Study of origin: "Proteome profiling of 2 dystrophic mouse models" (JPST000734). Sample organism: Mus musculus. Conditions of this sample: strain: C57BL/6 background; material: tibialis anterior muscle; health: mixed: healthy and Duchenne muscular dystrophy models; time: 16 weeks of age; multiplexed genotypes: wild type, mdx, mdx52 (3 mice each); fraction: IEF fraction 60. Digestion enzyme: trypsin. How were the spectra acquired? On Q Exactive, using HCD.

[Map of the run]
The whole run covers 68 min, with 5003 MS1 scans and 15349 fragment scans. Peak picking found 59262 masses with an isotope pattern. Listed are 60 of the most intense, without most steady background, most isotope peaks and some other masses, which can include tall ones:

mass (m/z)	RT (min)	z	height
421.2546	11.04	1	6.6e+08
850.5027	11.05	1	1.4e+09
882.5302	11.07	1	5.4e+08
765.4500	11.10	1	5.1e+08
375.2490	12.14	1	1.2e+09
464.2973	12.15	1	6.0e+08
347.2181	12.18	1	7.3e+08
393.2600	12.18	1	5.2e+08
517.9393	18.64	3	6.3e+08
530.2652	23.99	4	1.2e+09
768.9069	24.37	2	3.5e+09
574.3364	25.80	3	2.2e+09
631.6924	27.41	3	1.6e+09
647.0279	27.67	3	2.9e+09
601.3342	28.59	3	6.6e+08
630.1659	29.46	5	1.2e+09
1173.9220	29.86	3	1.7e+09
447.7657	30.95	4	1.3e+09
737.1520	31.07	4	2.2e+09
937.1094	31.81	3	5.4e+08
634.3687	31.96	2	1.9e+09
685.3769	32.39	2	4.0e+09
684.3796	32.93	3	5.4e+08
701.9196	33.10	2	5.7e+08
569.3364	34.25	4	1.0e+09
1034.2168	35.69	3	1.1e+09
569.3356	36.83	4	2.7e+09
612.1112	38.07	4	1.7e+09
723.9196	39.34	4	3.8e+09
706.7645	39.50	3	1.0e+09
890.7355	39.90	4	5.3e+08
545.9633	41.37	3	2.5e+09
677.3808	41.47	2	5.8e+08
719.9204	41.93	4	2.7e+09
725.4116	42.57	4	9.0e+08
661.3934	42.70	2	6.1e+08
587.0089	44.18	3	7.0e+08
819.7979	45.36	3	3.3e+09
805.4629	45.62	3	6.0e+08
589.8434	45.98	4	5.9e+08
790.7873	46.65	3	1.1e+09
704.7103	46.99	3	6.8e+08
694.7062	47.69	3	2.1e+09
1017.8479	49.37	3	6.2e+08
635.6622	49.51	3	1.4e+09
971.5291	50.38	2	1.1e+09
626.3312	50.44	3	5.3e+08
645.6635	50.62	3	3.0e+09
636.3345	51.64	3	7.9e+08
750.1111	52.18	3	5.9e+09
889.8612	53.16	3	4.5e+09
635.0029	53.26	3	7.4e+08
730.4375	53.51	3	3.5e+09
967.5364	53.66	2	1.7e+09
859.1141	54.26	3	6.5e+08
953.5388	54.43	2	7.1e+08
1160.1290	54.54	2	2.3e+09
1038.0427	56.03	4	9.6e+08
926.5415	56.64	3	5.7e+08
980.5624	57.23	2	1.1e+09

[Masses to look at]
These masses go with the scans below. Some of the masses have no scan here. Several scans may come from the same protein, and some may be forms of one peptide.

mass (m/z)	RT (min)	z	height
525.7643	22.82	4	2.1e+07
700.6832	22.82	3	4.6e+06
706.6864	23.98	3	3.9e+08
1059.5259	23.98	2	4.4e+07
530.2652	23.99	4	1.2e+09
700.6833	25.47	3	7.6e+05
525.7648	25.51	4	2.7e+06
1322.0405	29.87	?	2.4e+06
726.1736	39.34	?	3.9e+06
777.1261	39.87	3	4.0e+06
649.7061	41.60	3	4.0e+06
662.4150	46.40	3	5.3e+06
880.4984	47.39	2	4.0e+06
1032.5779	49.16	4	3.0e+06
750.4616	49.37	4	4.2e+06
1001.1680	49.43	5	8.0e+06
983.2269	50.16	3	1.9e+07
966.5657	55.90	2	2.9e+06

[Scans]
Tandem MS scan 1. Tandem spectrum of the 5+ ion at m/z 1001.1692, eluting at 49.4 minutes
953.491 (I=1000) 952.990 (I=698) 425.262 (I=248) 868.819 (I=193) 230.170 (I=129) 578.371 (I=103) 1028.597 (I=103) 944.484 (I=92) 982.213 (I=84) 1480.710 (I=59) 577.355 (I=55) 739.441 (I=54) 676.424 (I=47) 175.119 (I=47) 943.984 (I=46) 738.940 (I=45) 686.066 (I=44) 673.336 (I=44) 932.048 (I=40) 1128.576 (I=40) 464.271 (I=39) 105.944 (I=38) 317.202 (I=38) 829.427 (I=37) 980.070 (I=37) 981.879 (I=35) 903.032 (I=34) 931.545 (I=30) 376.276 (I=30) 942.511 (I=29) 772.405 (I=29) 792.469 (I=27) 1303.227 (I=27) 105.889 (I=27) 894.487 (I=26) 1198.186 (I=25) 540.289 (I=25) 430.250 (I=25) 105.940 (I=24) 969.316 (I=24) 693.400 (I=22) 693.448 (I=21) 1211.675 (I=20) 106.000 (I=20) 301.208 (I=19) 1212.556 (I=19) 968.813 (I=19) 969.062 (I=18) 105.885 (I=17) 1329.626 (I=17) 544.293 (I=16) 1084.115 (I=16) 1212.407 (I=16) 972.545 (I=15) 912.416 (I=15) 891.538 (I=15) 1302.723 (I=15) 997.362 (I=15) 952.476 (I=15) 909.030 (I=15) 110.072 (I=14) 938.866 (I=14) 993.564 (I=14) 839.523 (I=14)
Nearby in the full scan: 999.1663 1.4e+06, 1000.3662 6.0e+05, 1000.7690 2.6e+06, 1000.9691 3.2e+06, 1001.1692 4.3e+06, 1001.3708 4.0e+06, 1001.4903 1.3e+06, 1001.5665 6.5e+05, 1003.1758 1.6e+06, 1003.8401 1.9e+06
Best candidate: (tmt)-AENEVGIGEPSLPSRPVVAK(tmt)DPIEPPGPPTNFK(tmt)VVDTTK(tmt) via the M+3 peak, confident
From: Titin (Ttn, A2ASS6)
What each peak is:
- 230.170: tag ion
- 301.208: b_1
- 376.276: y_1
- 430.250: b_2
- 544.293: b_3
- 578.371: y_3
- 673.336: b_4
- 686.066: y_15^3+
- 693.400: y_4
- 772.405: b_5
- 792.469: y_5
- 829.427: b_6
- 839.523: internal PVVAK(tmt)D
- 868.819: b_21^3+
- 891.538: y_6
- 903.032: y_12^2+
- 931.545: y_13^2+
- 932.048: y_13^2+ 13C
- 938.866: b_23^3+
- 942.511: b_7
- 980.070: y_14^2+
- 981.879: b_24^3+
- 982.213: b_24^3+ 13C
- 1028.597: y_15^2+
- 1084.115: y_16-H2O^2+
- 1128.576: b_9
- 1198.186: y_18^2+
- 1302.723: b_21^2+
- 1303.227: b_21^2+ 13C

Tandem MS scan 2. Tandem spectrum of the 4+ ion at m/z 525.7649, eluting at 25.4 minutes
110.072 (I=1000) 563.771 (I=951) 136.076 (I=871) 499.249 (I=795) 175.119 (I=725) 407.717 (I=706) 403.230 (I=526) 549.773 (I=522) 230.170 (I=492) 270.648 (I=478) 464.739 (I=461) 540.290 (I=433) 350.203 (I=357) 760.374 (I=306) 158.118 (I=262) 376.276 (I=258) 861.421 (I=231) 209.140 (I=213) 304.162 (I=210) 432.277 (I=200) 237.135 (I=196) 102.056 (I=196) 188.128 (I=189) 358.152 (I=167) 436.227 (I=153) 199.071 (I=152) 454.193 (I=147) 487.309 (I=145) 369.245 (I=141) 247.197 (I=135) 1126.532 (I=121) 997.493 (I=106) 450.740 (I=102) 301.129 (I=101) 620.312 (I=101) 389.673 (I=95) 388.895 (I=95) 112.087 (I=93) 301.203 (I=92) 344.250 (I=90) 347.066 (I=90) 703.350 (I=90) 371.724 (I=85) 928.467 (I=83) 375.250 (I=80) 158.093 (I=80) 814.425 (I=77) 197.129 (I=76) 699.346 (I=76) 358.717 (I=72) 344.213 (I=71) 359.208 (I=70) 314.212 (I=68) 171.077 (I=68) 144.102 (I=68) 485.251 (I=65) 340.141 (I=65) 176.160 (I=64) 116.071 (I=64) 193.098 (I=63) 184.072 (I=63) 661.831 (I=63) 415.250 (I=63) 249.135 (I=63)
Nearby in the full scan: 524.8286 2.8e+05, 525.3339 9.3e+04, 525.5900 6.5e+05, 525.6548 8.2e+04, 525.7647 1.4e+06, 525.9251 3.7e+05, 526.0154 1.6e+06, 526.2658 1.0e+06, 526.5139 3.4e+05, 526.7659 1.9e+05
Best candidate: (tmt)-RPTDDGGS(-h2o)EITGYHVER, fairly confident
From: Titin (Ttn, A2ASS6)
What each peak is:
- 102.056: imm E
- 110.072: imm H
- 112.087: imm R-NH3
- 136.076: imm Y
- 158.093: y_1-NH3
- 171.077: internal S(-h2o)E-CO
- 175.119: y_1
- 184.072: internal GGS(-h2o)
- 199.071: internal S(-h2o)E
- 209.140: internal HV-CO
- 230.170: tag ion
- 237.135: internal HV
- 270.648: y_4^2+
- 301.129: internal YH
- 304.162: y_2
- 350.203: b_4^2+
- 358.152: internal GYH
- 403.230: y_3
- 407.717: b_5^2+
- 436.227: b_6^2+
- 464.739: b_7^2+
- 499.249: b_8^2+
- 540.290: y_4
- 563.771: b_9^2+
- 620.312: b_10^2+
- 661.831: b_11-H2O^2+
- 699.346: b_12^2+
- 703.350: y_5
- 760.374: y_6
- 814.425: b_5
- 861.421: y_7
- 928.467: b_7
- 997.493: b_8
- 1126.532: b_9

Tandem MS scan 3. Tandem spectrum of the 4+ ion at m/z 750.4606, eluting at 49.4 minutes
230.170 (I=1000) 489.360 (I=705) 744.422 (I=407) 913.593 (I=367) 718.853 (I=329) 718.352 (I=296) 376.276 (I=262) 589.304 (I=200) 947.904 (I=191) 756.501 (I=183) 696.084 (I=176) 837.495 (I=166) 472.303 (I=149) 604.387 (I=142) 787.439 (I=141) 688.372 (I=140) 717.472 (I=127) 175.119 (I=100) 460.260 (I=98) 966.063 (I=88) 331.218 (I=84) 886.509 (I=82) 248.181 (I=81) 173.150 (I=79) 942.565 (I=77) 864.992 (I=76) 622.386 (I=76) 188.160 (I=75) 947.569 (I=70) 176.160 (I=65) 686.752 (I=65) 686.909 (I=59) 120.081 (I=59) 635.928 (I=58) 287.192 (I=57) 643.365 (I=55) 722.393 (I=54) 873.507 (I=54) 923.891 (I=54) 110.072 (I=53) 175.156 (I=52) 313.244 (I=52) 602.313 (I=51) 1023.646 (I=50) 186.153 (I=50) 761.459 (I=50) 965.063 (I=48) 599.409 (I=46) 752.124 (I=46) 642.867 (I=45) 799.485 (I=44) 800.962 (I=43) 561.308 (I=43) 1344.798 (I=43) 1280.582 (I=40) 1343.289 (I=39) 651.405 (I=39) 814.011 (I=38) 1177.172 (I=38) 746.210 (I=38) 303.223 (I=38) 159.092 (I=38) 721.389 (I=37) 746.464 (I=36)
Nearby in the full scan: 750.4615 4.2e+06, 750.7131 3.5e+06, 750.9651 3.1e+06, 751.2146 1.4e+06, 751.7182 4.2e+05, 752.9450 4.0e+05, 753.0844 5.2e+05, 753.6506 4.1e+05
Best candidate: (tmt)-TEEVVVK(tmt)EDLQK(tmt)PVLDLK(tmt), confident
From: Titin (Ttn, A2ASS6)
What each peak is:
- 230.170: tag ion
- 303.223: a_1
- 331.218: b_1
- 376.276: y_1
- 460.260: b_2
- 489.360: y_2
- 561.308: a_3
- 589.304: b_3
- 599.409: internal LQK(tmt)
- 604.387: y_3
- 622.386: b_7^2+
- 635.928: y_7^2+
- 686.909: b_8^2+
- 688.372: b_4
- 696.084: b_12^3+
- 717.472: y_4
- 744.422: b_9^2+
- 746.210: parent-NH3^4+
- 746.464: parent-NH3^4+ 13C
- 756.501: y_9^2+
- 761.459: b_14^3+
- 787.439: b_5
- 800.962: b_10^2+
- 814.011: y_10^2+
- 837.495: b_16^3+
- 864.992: b_11^2+
- 886.509: b_6
- 913.593: y_6

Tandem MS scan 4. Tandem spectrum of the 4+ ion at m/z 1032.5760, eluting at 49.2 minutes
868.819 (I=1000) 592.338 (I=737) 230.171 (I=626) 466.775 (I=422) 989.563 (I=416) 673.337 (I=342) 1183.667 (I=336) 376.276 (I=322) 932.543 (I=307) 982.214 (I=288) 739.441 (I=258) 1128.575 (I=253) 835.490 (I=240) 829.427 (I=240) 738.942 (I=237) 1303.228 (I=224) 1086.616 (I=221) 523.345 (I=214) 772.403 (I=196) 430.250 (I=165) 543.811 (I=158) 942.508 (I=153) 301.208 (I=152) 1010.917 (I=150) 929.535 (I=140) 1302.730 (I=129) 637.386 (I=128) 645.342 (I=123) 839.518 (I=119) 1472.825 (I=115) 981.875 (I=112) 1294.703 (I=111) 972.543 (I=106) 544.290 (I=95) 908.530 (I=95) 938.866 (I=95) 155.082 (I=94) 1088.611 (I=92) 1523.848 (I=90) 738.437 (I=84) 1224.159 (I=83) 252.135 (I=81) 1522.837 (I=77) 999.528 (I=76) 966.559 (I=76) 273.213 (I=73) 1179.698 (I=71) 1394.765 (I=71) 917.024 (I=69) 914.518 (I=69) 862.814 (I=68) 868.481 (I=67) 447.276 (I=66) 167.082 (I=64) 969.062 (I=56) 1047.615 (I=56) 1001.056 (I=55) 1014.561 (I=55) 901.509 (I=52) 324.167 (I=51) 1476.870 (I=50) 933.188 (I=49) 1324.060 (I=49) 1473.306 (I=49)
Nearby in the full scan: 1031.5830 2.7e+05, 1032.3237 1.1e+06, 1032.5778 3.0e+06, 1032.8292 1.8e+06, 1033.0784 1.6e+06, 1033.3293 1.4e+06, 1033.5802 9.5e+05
Best candidate: (tmt)-AENEVGIGEPSLPSR(cit)PVVAK(tmt)DPIEPPGPPTNFK(tmt), tentative; alternatively (tmt)-AENEVGIGEPSLPSRPVVAK(tmt)DPIEPPGPPTNFK(tmt) via the M+1 peak, doubtful
The 1 Da shift has two readings: isotope or deamidation.
From: Titin (Ttn, A2ASS6)
What each peak is (first sequence):
- 155.082: internal PG
- 230.171: tag ion
- 252.135: internal PPG
- 273.213: a_1
- 301.208: b_1
- 376.276: y_1
- 430.250: b_2
- 466.775: y_6^2+
- 523.345: y_2
- 543.811: y_8^2+
- 544.290: b_3
- 592.338: y_9^2+
- 637.386: y_3
- 645.342: a_4
- 673.337: b_4
- 738.437: y_4
- 772.403: b_5
- 829.427: b_6
- 835.490: y_5
- 839.518: internal PVVAK(tmt)D
- 914.518: a_7
- 932.543: y_6
- 942.508: b_7
- 972.543: y_7-NH3
- 982.214: b_24^3+
- 989.563: y_7
- 999.528: b_8
- 1014.561: b_25^3+
- 1086.616: y_8
- 1128.575: b_9
- 1183.667: y_9
- 1294.703: y_10-H2O
- 1303.228: b_21^2+
- 1522.837: y_12
- 1523.848: y_12 13C

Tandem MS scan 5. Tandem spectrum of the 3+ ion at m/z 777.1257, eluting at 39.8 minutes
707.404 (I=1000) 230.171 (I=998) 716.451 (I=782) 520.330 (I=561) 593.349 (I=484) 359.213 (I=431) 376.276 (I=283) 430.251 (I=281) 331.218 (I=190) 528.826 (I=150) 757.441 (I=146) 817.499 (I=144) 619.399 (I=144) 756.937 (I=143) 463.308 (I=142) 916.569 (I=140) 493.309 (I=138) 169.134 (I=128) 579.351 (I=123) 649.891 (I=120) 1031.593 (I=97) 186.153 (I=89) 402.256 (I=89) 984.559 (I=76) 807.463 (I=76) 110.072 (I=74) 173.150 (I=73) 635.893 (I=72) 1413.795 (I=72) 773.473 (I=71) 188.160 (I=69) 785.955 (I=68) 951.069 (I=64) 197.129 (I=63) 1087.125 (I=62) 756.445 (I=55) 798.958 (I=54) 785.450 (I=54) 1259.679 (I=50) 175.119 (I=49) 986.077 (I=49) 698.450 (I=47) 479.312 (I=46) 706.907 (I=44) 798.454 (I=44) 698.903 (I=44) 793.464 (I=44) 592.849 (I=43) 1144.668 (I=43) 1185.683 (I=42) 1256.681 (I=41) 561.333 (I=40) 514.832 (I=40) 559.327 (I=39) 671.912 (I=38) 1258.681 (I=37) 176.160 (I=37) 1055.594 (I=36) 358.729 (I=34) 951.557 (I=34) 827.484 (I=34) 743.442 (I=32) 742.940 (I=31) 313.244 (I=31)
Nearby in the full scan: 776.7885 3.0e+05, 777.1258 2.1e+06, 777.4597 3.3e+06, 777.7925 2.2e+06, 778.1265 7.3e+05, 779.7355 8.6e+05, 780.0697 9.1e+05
Best candidate: (tmt)-EAPTK(tmt)AQ(deam)IDVTPVGSK(tmt), confident
From: Titin (Ttn, A2ASS6)
What each peak is:
- 169.134: internal PV-CO
- 197.129: internal PV
- 230.171: tag ion
- 331.218: a_1
- 358.729: y_5^2+
- 359.213: b_1
- 376.276: y_1
- 402.256: a_2
- 430.251: b_2
- 463.308: y_2
- 493.309: b_5^2+
- 520.330: y_3
- 528.826: b_6^2+
- 593.349: b_7^2+
- 619.399: y_4
- 649.891: b_8^2+
- 707.404: b_9^2+
- 716.451: y_5
- 756.445: internal PTK(tmt)AQ(deam)
- 756.937: b_10^2+
- 757.441: b_10^2+ 13C
- 798.454: b_11-H2O^2+
- 798.958: b_11-H2O^2+ 13C
- 807.463: b_11^2+
- 817.499: y_6
- 916.569: y_7
- 986.077: y_15^2+
- 1031.593: y_8
- 1185.683: b_7
- 1413.795: b_9

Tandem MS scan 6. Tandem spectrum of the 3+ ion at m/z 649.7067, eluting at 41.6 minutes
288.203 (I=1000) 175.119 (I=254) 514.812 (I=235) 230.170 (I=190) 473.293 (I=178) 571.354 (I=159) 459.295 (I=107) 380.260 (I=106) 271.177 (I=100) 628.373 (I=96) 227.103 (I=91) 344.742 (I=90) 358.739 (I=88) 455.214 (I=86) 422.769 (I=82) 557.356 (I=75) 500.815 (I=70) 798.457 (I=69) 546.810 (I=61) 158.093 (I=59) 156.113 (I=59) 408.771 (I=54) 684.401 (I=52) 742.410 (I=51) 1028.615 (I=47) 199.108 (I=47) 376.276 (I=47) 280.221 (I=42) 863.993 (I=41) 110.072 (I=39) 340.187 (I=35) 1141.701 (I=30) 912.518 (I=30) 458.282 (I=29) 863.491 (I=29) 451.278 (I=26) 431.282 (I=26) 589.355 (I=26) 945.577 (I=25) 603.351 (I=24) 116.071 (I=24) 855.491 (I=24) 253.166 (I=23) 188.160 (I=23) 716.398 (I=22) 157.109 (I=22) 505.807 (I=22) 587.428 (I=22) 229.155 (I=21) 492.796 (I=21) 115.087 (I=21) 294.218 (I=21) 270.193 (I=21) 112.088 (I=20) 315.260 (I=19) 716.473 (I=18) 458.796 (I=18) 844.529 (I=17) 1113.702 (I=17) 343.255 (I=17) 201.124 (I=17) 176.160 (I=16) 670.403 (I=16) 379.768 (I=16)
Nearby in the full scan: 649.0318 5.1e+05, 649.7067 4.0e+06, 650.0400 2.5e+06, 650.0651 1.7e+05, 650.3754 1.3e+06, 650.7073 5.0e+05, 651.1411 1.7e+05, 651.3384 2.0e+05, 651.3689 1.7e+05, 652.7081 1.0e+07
Best candidate: (tmt)-K(tmt)EQTM(ox)LPELDLR, confident
From: Titin (Ttn, A2ASS6)
What each peak is:
- 112.088: imm R-NH3
- 157.109: y_1-H2O
- 158.093: y_1-NH3
- 175.119: y_1
- 199.108: internal PE-CO
- 227.103: internal PE
- 230.170: tag ion
- 270.193: y_2-H2O
- 271.177: y_2-NH3
- 288.203: y_2
- 294.218: b_1^2+
- 340.187: internal LPE
- 358.739: b_2^2+
- 422.769: b_3^2+
- 455.214: internal PELD
- 473.293: b_4^2+
- 546.810: b_5^2+
- 587.428: b_1
- 603.351: b_6^2+
- 628.373: parent-CH4SO^3+
- 716.398: b_8^2+
- 716.473: b_2
- 742.410: y_6
- 844.529: b_3
- 855.491: y_7
- 945.577: b_4
- 1028.615: b_5-CH4SO
- 1141.701: b_6-CH4SO

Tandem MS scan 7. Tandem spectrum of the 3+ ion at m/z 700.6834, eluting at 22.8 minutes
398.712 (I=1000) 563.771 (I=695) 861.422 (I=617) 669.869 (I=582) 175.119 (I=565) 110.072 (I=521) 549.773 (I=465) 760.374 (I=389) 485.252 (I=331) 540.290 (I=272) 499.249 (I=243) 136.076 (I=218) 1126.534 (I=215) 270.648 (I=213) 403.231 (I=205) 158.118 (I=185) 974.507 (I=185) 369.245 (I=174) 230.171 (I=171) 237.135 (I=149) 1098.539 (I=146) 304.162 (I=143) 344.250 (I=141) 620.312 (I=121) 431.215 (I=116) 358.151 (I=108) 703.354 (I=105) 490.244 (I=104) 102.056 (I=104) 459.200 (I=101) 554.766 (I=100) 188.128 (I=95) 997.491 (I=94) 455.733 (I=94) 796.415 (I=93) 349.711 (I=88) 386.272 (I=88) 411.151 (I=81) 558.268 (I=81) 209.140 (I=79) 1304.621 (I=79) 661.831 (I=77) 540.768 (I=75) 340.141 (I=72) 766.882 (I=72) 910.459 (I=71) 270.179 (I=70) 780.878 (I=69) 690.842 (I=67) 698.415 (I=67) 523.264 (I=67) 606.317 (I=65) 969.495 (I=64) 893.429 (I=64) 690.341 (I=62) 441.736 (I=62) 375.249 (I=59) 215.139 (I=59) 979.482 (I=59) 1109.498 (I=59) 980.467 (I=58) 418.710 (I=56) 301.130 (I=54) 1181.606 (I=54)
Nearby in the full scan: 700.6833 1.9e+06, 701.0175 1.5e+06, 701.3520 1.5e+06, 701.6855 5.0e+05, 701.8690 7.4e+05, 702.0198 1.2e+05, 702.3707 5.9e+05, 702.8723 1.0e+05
Best candidate: (tmt)-RPTD(-h2o)DGGSEITGYHVER, tentative; alternatively (tmt)-RPTDD(-h2o)GGSEITGYHVER, tentative; alternatively (tmt)-RPT(-h2o)DDGGSEITGYHVER, doubtful
Too few site-determining ions to place the modification firmly.
From: Titin (Ttn, A2ASS6)
What each peak is (first sequence):
- 102.056: imm E
- 110.072: imm H
- 136.076: imm Y
- 175.119: y_1
- 209.140: internal HV-CO
- 215.139: internal IT
- 230.171: tag ion
- 237.135: internal HV
- 270.648: y_4^2+
- 301.130: internal YH
- 304.162: y_2
- 358.151: internal GYH
- 386.272: b_1
- 398.712: b_5^2+
- 403.231: y_3
- 411.151: internal PTD(-h2o)D
- 418.710: b_6-NH3^2+
- 431.215: y_7^2+
- 455.733: b_7^2+
- 459.200: internal TGYH
- 490.244: b_8-H2O^2+
- 499.249: b_8^2+
- 523.264: y_4-NH3
- 540.290: y_4
- 554.766: b_9-H2O^2+
- 563.771: b_9^2+
- 620.312: b_10^2+
- 661.831: b_11-H2O^2+
- 690.341: b_12-H2O^2+
- 690.842: b_12-H2O^2+ 13C
- 703.354: y_5
- 760.374: y_6
- 780.878: b_13^2+
- 796.415: b_5
- 861.422: y_7
- 893.429: b_7-NH3
- 910.459: b_7
- 969.495: a_8
- 974.507: y_8
- 979.482: b_8-H2O
- 980.467: b_8-NH3
- 997.491: b_8
- 1098.539: a_9
- 1109.498: b_9-NH3
- 1126.534: b_9
- 1304.621: y_12

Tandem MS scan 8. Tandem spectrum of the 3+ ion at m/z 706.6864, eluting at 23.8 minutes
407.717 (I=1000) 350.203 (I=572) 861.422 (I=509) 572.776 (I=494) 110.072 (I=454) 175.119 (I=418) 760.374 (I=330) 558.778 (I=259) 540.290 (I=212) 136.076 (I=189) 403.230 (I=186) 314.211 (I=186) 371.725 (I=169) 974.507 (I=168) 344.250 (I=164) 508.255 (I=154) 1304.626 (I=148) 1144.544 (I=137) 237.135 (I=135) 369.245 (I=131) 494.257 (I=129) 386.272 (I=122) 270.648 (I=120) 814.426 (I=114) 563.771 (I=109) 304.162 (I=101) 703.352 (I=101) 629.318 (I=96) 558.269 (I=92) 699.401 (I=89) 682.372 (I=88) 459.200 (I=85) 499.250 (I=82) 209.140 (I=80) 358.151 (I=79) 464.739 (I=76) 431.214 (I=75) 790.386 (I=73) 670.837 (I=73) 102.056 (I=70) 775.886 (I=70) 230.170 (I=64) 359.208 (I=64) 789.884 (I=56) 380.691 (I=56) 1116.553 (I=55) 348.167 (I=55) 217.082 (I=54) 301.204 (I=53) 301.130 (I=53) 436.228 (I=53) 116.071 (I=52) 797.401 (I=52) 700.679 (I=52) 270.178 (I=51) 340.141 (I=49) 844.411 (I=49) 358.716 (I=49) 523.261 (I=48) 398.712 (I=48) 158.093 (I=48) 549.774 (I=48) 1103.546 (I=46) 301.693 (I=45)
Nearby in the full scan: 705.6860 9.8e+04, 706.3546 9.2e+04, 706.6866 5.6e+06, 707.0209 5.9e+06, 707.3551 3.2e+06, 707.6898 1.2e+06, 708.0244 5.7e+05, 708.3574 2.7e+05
Compared with scan 2, this peptide measures about 18.01 Da heavier. Shared peaks include that scan's y_1, y_2, y_3, y_4, y_4^2+, y_5, y_6 and y_7. Shifted by that mass, divided by the ion's charge: scan 2's b_8^2+ to 508.255, b_9 to 1144.544, b_9^2+ to 572.776, b_10^2+ to 629.318.
Best candidate: (tmt)-RPTDDGGSEITGYHVER, confident
From: Titin (Ttn, A2ASS6)
What each peak is:
- 102.056: imm E
- 110.072: imm H
- 136.076: imm Y
- 158.093: y_1-NH3
- 175.119: y_1
- 209.140: internal HV-CO
- 217.082: internal TD
- 230.170: tag ion
- 237.135: internal HV
- 270.648: y_4^2+
- 301.130: internal YH
- 304.162: y_2
- 350.203: b_4^2+
- 358.151: internal GYH
- 380.691: y_6^2+
- 386.272: b_1
- 398.712: b_5-H2O^2+
- 403.230: y_3
- 407.717: b_5^2+
- 431.214: y_7^2+
- 436.228: b_6^2+
- 459.200: internal TGYH
- 464.739: b_7^2+
- 499.250: b_8-H2O^2+
- 508.255: b_8^2+
- 523.261: y_4-NH3
- 540.290: y_4
- 563.771: b_9-H2O^2+
- 572.776: b_9^2+
- 629.318: b_10^2+
- 670.837: b_11-H2O^2+
- 682.372: b_4-NH3
- 699.401: b_4
- 700.679: parent-H2O^3+
- 703.352: y_5
- 760.374: y_6
- 789.884: b_13^2+
- 790.386: b_13^2+ 13C
- 797.401: b_5-NH3
- 814.426: b_5
- 861.422: y_7
- 974.507: y_8
- 1103.546: y_9
- 1116.553: a_9
- 1144.544: b_9
- 1304.626: y_12

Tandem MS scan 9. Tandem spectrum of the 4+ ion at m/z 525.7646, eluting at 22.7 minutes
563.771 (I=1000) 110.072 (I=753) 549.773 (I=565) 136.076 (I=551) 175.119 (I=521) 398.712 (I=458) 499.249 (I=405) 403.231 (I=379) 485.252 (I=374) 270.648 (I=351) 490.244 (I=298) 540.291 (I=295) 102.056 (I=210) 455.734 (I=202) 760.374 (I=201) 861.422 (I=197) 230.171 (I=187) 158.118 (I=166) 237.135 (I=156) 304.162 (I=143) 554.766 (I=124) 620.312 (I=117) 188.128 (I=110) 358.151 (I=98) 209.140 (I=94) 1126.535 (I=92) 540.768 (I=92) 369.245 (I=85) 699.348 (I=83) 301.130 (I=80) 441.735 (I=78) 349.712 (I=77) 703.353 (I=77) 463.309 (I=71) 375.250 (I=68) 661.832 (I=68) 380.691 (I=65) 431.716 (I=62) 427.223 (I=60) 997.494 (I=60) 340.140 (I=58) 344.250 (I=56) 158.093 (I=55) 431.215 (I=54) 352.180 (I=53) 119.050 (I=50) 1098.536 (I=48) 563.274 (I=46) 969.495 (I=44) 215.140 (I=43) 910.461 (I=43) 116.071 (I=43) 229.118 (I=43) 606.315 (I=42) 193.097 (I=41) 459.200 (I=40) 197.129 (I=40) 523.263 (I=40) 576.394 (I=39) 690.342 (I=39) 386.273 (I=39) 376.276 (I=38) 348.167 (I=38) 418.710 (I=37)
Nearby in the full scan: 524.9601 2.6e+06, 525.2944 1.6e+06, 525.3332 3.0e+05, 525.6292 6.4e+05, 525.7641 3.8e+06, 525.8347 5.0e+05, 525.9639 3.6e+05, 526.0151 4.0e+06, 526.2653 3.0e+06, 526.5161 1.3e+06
Best candidate: (tmt)-RPTD(-h2o)DGGSEITGYHVER, tentative; alternatively (tmt)-RPTDD(-h2o)GGSEITGYHVER, tentative; alternatively (tmt)-RPT(-h2o)DDGGSEITGYHVER, doubtful
Too few site-determining ions to place the modification firmly.
From: Titin (Ttn, A2ASS6)
What each peak is (first sequence):
- 102.056: imm E
- 110.072: imm H
- 136.076: imm Y
- 158.093: y_1-NH3
- 175.119: y_1
- 197.129: internal IT-H2O
- 209.140: internal HV-CO
- 215.140: internal IT
- 229.118: internal VE
- 230.171: tag ion
- 237.135: internal HV
- 270.648: y_4^2+
- 301.130: internal YH
- 304.162: y_2
- 352.180: y_5^2+
- 358.151: internal GYH
- 380.691: y_6^2+
- 386.273: b_1
- 398.712: b_5^2+
- 403.231: y_3
- 418.710: b_6-NH3^2+
- 427.223: b_6^2+
- 431.215: y_7^2+
- 455.734: b_7^2+
- 459.200: internal TGYH
- 490.244: b_8-H2O^2+
- 499.249: b_8^2+
- 523.263: y_4-NH3
- 540.291: y_4
- 554.766: b_9-H2O^2+
- 563.771: b_9^2+
- 620.312: b_10^2+
- 661.832: b_11-H2O^2+
- 690.342: b_12-H2O^2+
- 699.348: b_12^2+
- 703.353: y_5
- 760.374: y_6
- 861.422: y_7
- 910.461: b_7
- 969.495: a_8
- 997.494: b_8
- 1098.536: a_9
- 1126.535: b_9

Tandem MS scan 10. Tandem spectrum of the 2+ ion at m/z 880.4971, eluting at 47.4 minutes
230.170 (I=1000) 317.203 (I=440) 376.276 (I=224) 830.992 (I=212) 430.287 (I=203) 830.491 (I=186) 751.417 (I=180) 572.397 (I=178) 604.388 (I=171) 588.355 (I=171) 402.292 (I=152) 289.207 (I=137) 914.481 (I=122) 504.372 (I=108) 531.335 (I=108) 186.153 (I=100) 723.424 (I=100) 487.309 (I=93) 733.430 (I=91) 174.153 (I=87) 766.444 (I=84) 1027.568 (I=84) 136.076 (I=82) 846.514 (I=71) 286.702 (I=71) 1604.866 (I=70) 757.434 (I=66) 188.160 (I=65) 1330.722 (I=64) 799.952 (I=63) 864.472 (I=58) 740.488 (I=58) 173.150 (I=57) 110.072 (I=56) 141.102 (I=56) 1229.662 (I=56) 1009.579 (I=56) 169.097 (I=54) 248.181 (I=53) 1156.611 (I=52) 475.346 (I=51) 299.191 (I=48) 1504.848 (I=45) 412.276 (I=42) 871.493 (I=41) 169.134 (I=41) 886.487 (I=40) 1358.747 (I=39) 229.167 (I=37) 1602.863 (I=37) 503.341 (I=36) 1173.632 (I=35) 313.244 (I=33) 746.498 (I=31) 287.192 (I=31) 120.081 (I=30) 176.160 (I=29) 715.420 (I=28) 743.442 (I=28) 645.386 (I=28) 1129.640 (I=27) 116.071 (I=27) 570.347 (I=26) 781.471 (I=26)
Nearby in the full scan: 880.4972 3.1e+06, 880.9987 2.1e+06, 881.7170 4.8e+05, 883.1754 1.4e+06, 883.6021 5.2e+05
Best candidate: (tmt)-SITGYYLEK(succ)K(tmt), fairly confident
From: Titin (Ttn, A2ASS6)
What each peak is:
- 136.076: imm Y
- 230.170: tag ion
- 289.207: a_1
- 317.203: b_1
- 376.276: y_1
- 402.292: a_2
- 412.276: b_2-H2O
- 430.287: b_2
- 503.341: a_3
- 531.335: b_3
- 570.347: b_4-H2O
- 588.355: b_4
- 604.388: y_2
- 715.420: y_3-H2O
- 723.424: a_5
- 733.430: y_3
- 751.417: b_5
- 846.514: y_4
- 871.493: parent-H2O^2+
- 886.487: a_6
- 914.481: b_6
- 1009.579: y_5
- 1027.568: b_7
- 1156.611: b_8
- 1229.662: y_7
- 1330.722: y_8

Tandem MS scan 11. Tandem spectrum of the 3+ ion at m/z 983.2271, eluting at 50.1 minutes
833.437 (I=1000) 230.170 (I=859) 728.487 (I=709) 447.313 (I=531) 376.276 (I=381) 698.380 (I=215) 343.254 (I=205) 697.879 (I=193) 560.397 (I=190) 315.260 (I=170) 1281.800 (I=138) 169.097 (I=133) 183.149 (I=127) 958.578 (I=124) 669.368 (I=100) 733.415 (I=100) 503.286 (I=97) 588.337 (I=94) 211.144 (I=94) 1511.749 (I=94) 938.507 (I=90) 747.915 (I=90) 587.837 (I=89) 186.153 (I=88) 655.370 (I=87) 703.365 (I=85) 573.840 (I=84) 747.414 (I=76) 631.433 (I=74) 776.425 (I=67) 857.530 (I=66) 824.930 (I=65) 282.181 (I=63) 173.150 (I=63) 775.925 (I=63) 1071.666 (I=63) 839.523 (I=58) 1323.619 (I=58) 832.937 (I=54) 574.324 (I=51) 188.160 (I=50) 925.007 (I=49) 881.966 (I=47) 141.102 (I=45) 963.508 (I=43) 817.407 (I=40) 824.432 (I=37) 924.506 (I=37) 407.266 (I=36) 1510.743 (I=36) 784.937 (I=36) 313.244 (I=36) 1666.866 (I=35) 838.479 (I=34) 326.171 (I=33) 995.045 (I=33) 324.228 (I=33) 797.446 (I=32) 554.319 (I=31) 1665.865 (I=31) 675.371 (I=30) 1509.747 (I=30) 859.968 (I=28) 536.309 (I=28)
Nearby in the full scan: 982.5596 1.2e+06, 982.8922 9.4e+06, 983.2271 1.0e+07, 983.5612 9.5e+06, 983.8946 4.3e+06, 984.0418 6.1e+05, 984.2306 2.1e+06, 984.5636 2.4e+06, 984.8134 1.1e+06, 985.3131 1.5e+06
Best candidate: (tmt)-IC(cam)AENK(tmt)YGVGDPILTEPAIAK(tmt) via the M+1 peak, confident
From: Titin (Ttn, A2ASS6)
What each peak is:
- 141.102: internal PA-CO
- 169.097: internal PA
- 183.149: internal PI-CO
- 211.144: internal PI
- 230.170: tag ion
- 282.181: internal PAI
- 315.260: a_1
- 324.228: internal PIL
- 326.171: internal DPI
- 343.254: b_1
- 376.276: y_1
- 447.313: y_2
- 503.286: b_2
- 554.319: internal PILTE
- 560.397: y_3
- 574.324: b_3
- 587.837: b_6^2+
- 588.337: b_6^2+ 13C
- 631.433: y_4
- 669.368: b_7^2+
- 675.371: a_4
- 697.879: b_8^2+
- 698.380: b_8^2+ 13C
- 703.365: b_4
- 728.487: y_5
- 747.414: b_9^2+
- 747.915: b_9^2+ 13C
- 775.925: b_10^2+
- 776.425: b_10^2+ 13C
- 817.407: b_5
- 824.432: b_11-H2O^2+
- 824.930: b_11-NH3^2+
- 833.437: b_11^2+
- 839.523: y_6-H2O
- 857.530: y_6
- 881.966: b_12^2+
- 938.507: b_13^2+
- 958.578: y_7
- 995.045: b_14^2+
- 1071.666: y_8
- 1281.800: y_10
- 1665.865: b_11
- 1666.866: b_11 13C

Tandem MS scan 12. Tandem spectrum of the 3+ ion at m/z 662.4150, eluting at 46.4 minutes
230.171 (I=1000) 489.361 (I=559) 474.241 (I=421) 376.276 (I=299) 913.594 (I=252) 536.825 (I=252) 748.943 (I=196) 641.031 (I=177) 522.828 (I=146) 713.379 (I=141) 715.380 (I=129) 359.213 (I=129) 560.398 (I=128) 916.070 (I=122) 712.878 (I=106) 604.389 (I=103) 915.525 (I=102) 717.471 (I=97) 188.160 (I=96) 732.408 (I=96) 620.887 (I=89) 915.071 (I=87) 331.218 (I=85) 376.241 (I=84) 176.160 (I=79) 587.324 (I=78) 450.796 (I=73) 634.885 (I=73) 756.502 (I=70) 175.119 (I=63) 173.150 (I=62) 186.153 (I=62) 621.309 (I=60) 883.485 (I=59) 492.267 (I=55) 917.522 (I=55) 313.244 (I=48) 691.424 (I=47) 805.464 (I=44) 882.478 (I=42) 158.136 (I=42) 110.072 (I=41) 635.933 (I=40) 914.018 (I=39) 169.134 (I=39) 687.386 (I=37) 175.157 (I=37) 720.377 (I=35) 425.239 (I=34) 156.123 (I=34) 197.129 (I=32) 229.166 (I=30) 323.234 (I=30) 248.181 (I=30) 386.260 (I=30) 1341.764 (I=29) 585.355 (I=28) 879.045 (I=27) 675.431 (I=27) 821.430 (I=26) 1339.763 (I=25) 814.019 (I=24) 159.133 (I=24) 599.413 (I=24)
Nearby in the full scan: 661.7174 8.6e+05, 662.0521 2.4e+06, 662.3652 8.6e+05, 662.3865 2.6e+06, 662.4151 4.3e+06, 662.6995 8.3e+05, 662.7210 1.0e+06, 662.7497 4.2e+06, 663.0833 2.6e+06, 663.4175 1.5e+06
Relative to scan 3, this peptide measures about 1013.59 Da lighter. The peaks in common include that scan's y_1, y_2, y_3, y_4, y_6, y_7^2+, y_9^2+ and y_10^2+.
Best candidate: (tmt)-EDLQK(tmt)PVLDLK(tmt), confident
From: Titin (Ttn, A2ASS6)
What each peak is:
- 169.134: internal PV-CO
- 197.129: internal PV
- 230.171: tag ion
- 331.218: a_1
- 359.213: b_1
- 376.276: y_1
- 425.239: internal PVLD
- 474.241: b_2
- 489.361: y_2
- 536.825: b_5^2+
- 585.355: b_6^2+
- 587.324: b_3
- 599.413: internal LQK(tmt)
- 604.389: y_3
- 634.885: b_7^2+
- 635.933: y_7^2+
- 687.386: a_4
- 691.424: b_8^2+
- 715.380: b_4
- 717.471: y_4
- 748.943: b_9^2+
- 756.502: y_9^2+
- 814.019: y_10^2+
- 913.594: y_6

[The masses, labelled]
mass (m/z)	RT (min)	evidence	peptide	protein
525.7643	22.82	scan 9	(tmt)-RPTD(-h2o)DGGSEITGYHVER (site uncertain)	Ttn
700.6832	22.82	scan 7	(tmt)-RPTD(-h2o)DGGSEITGYHVER (site uncertain)	Ttn
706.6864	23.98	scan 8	(tmt)-RPTDDGGSEITGYHVER	Ttn
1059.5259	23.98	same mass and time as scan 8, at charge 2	(tmt)-RPTDDGGSEITGYHVER	Ttn
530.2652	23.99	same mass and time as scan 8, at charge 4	(tmt)-RPTDDGGSEITGYHVER	Ttn
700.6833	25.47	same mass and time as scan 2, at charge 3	(tmt)-RPTDDGGS(-h2o)EITGYHVER	Ttn
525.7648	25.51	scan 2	(tmt)-RPTDDGGS(-h2o)EITGYHVER	Ttn
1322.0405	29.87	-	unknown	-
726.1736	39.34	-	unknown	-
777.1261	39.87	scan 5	(tmt)-EAPTK(tmt)AQ(deam)IDVTPVGSK(tmt)	Ttn
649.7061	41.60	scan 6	(tmt)-K(tmt)EQTM(ox)LPELDLR	Ttn
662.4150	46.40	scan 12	(tmt)-EDLQK(tmt)PVLDLK(tmt)	Ttn
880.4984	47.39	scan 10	(tmt)-SITGYYLEK(succ)K(tmt)	Ttn
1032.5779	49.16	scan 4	(tmt)-AENEVGIGEPSLPSR(cit)PVVAK(tmt)DPIEPPGPPTNFK(tmt) (uncertain)	Ttn
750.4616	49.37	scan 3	(tmt)-TEEVVVK(tmt)EDLQK(tmt)PVLDLK(tmt)	Ttn
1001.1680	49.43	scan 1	(tmt)-AENEVGIGEPSLPSRPVVAK(tmt)DPIEPPGPPTNFK(tmt)VVDTTK(tmt) via the M+3 peak	Ttn
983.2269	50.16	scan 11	(tmt)-IC(cam)AENK(tmt)YGVGDPILTEPAIAK(tmt) via the M+1 peak	Ttn
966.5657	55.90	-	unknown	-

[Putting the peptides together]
- Scans 1, 2, 3, 4, 5, 6, 7, 8, 9, 10, 11 and 12: 9 peptides of Titin (Ttn, A2ASS6). These scans cover residues 19047-19062, 19978-19995, 20215-20224, 20261-20299, 21251-21271, 22383-22399 and 22846-22857 of its 35213 residues.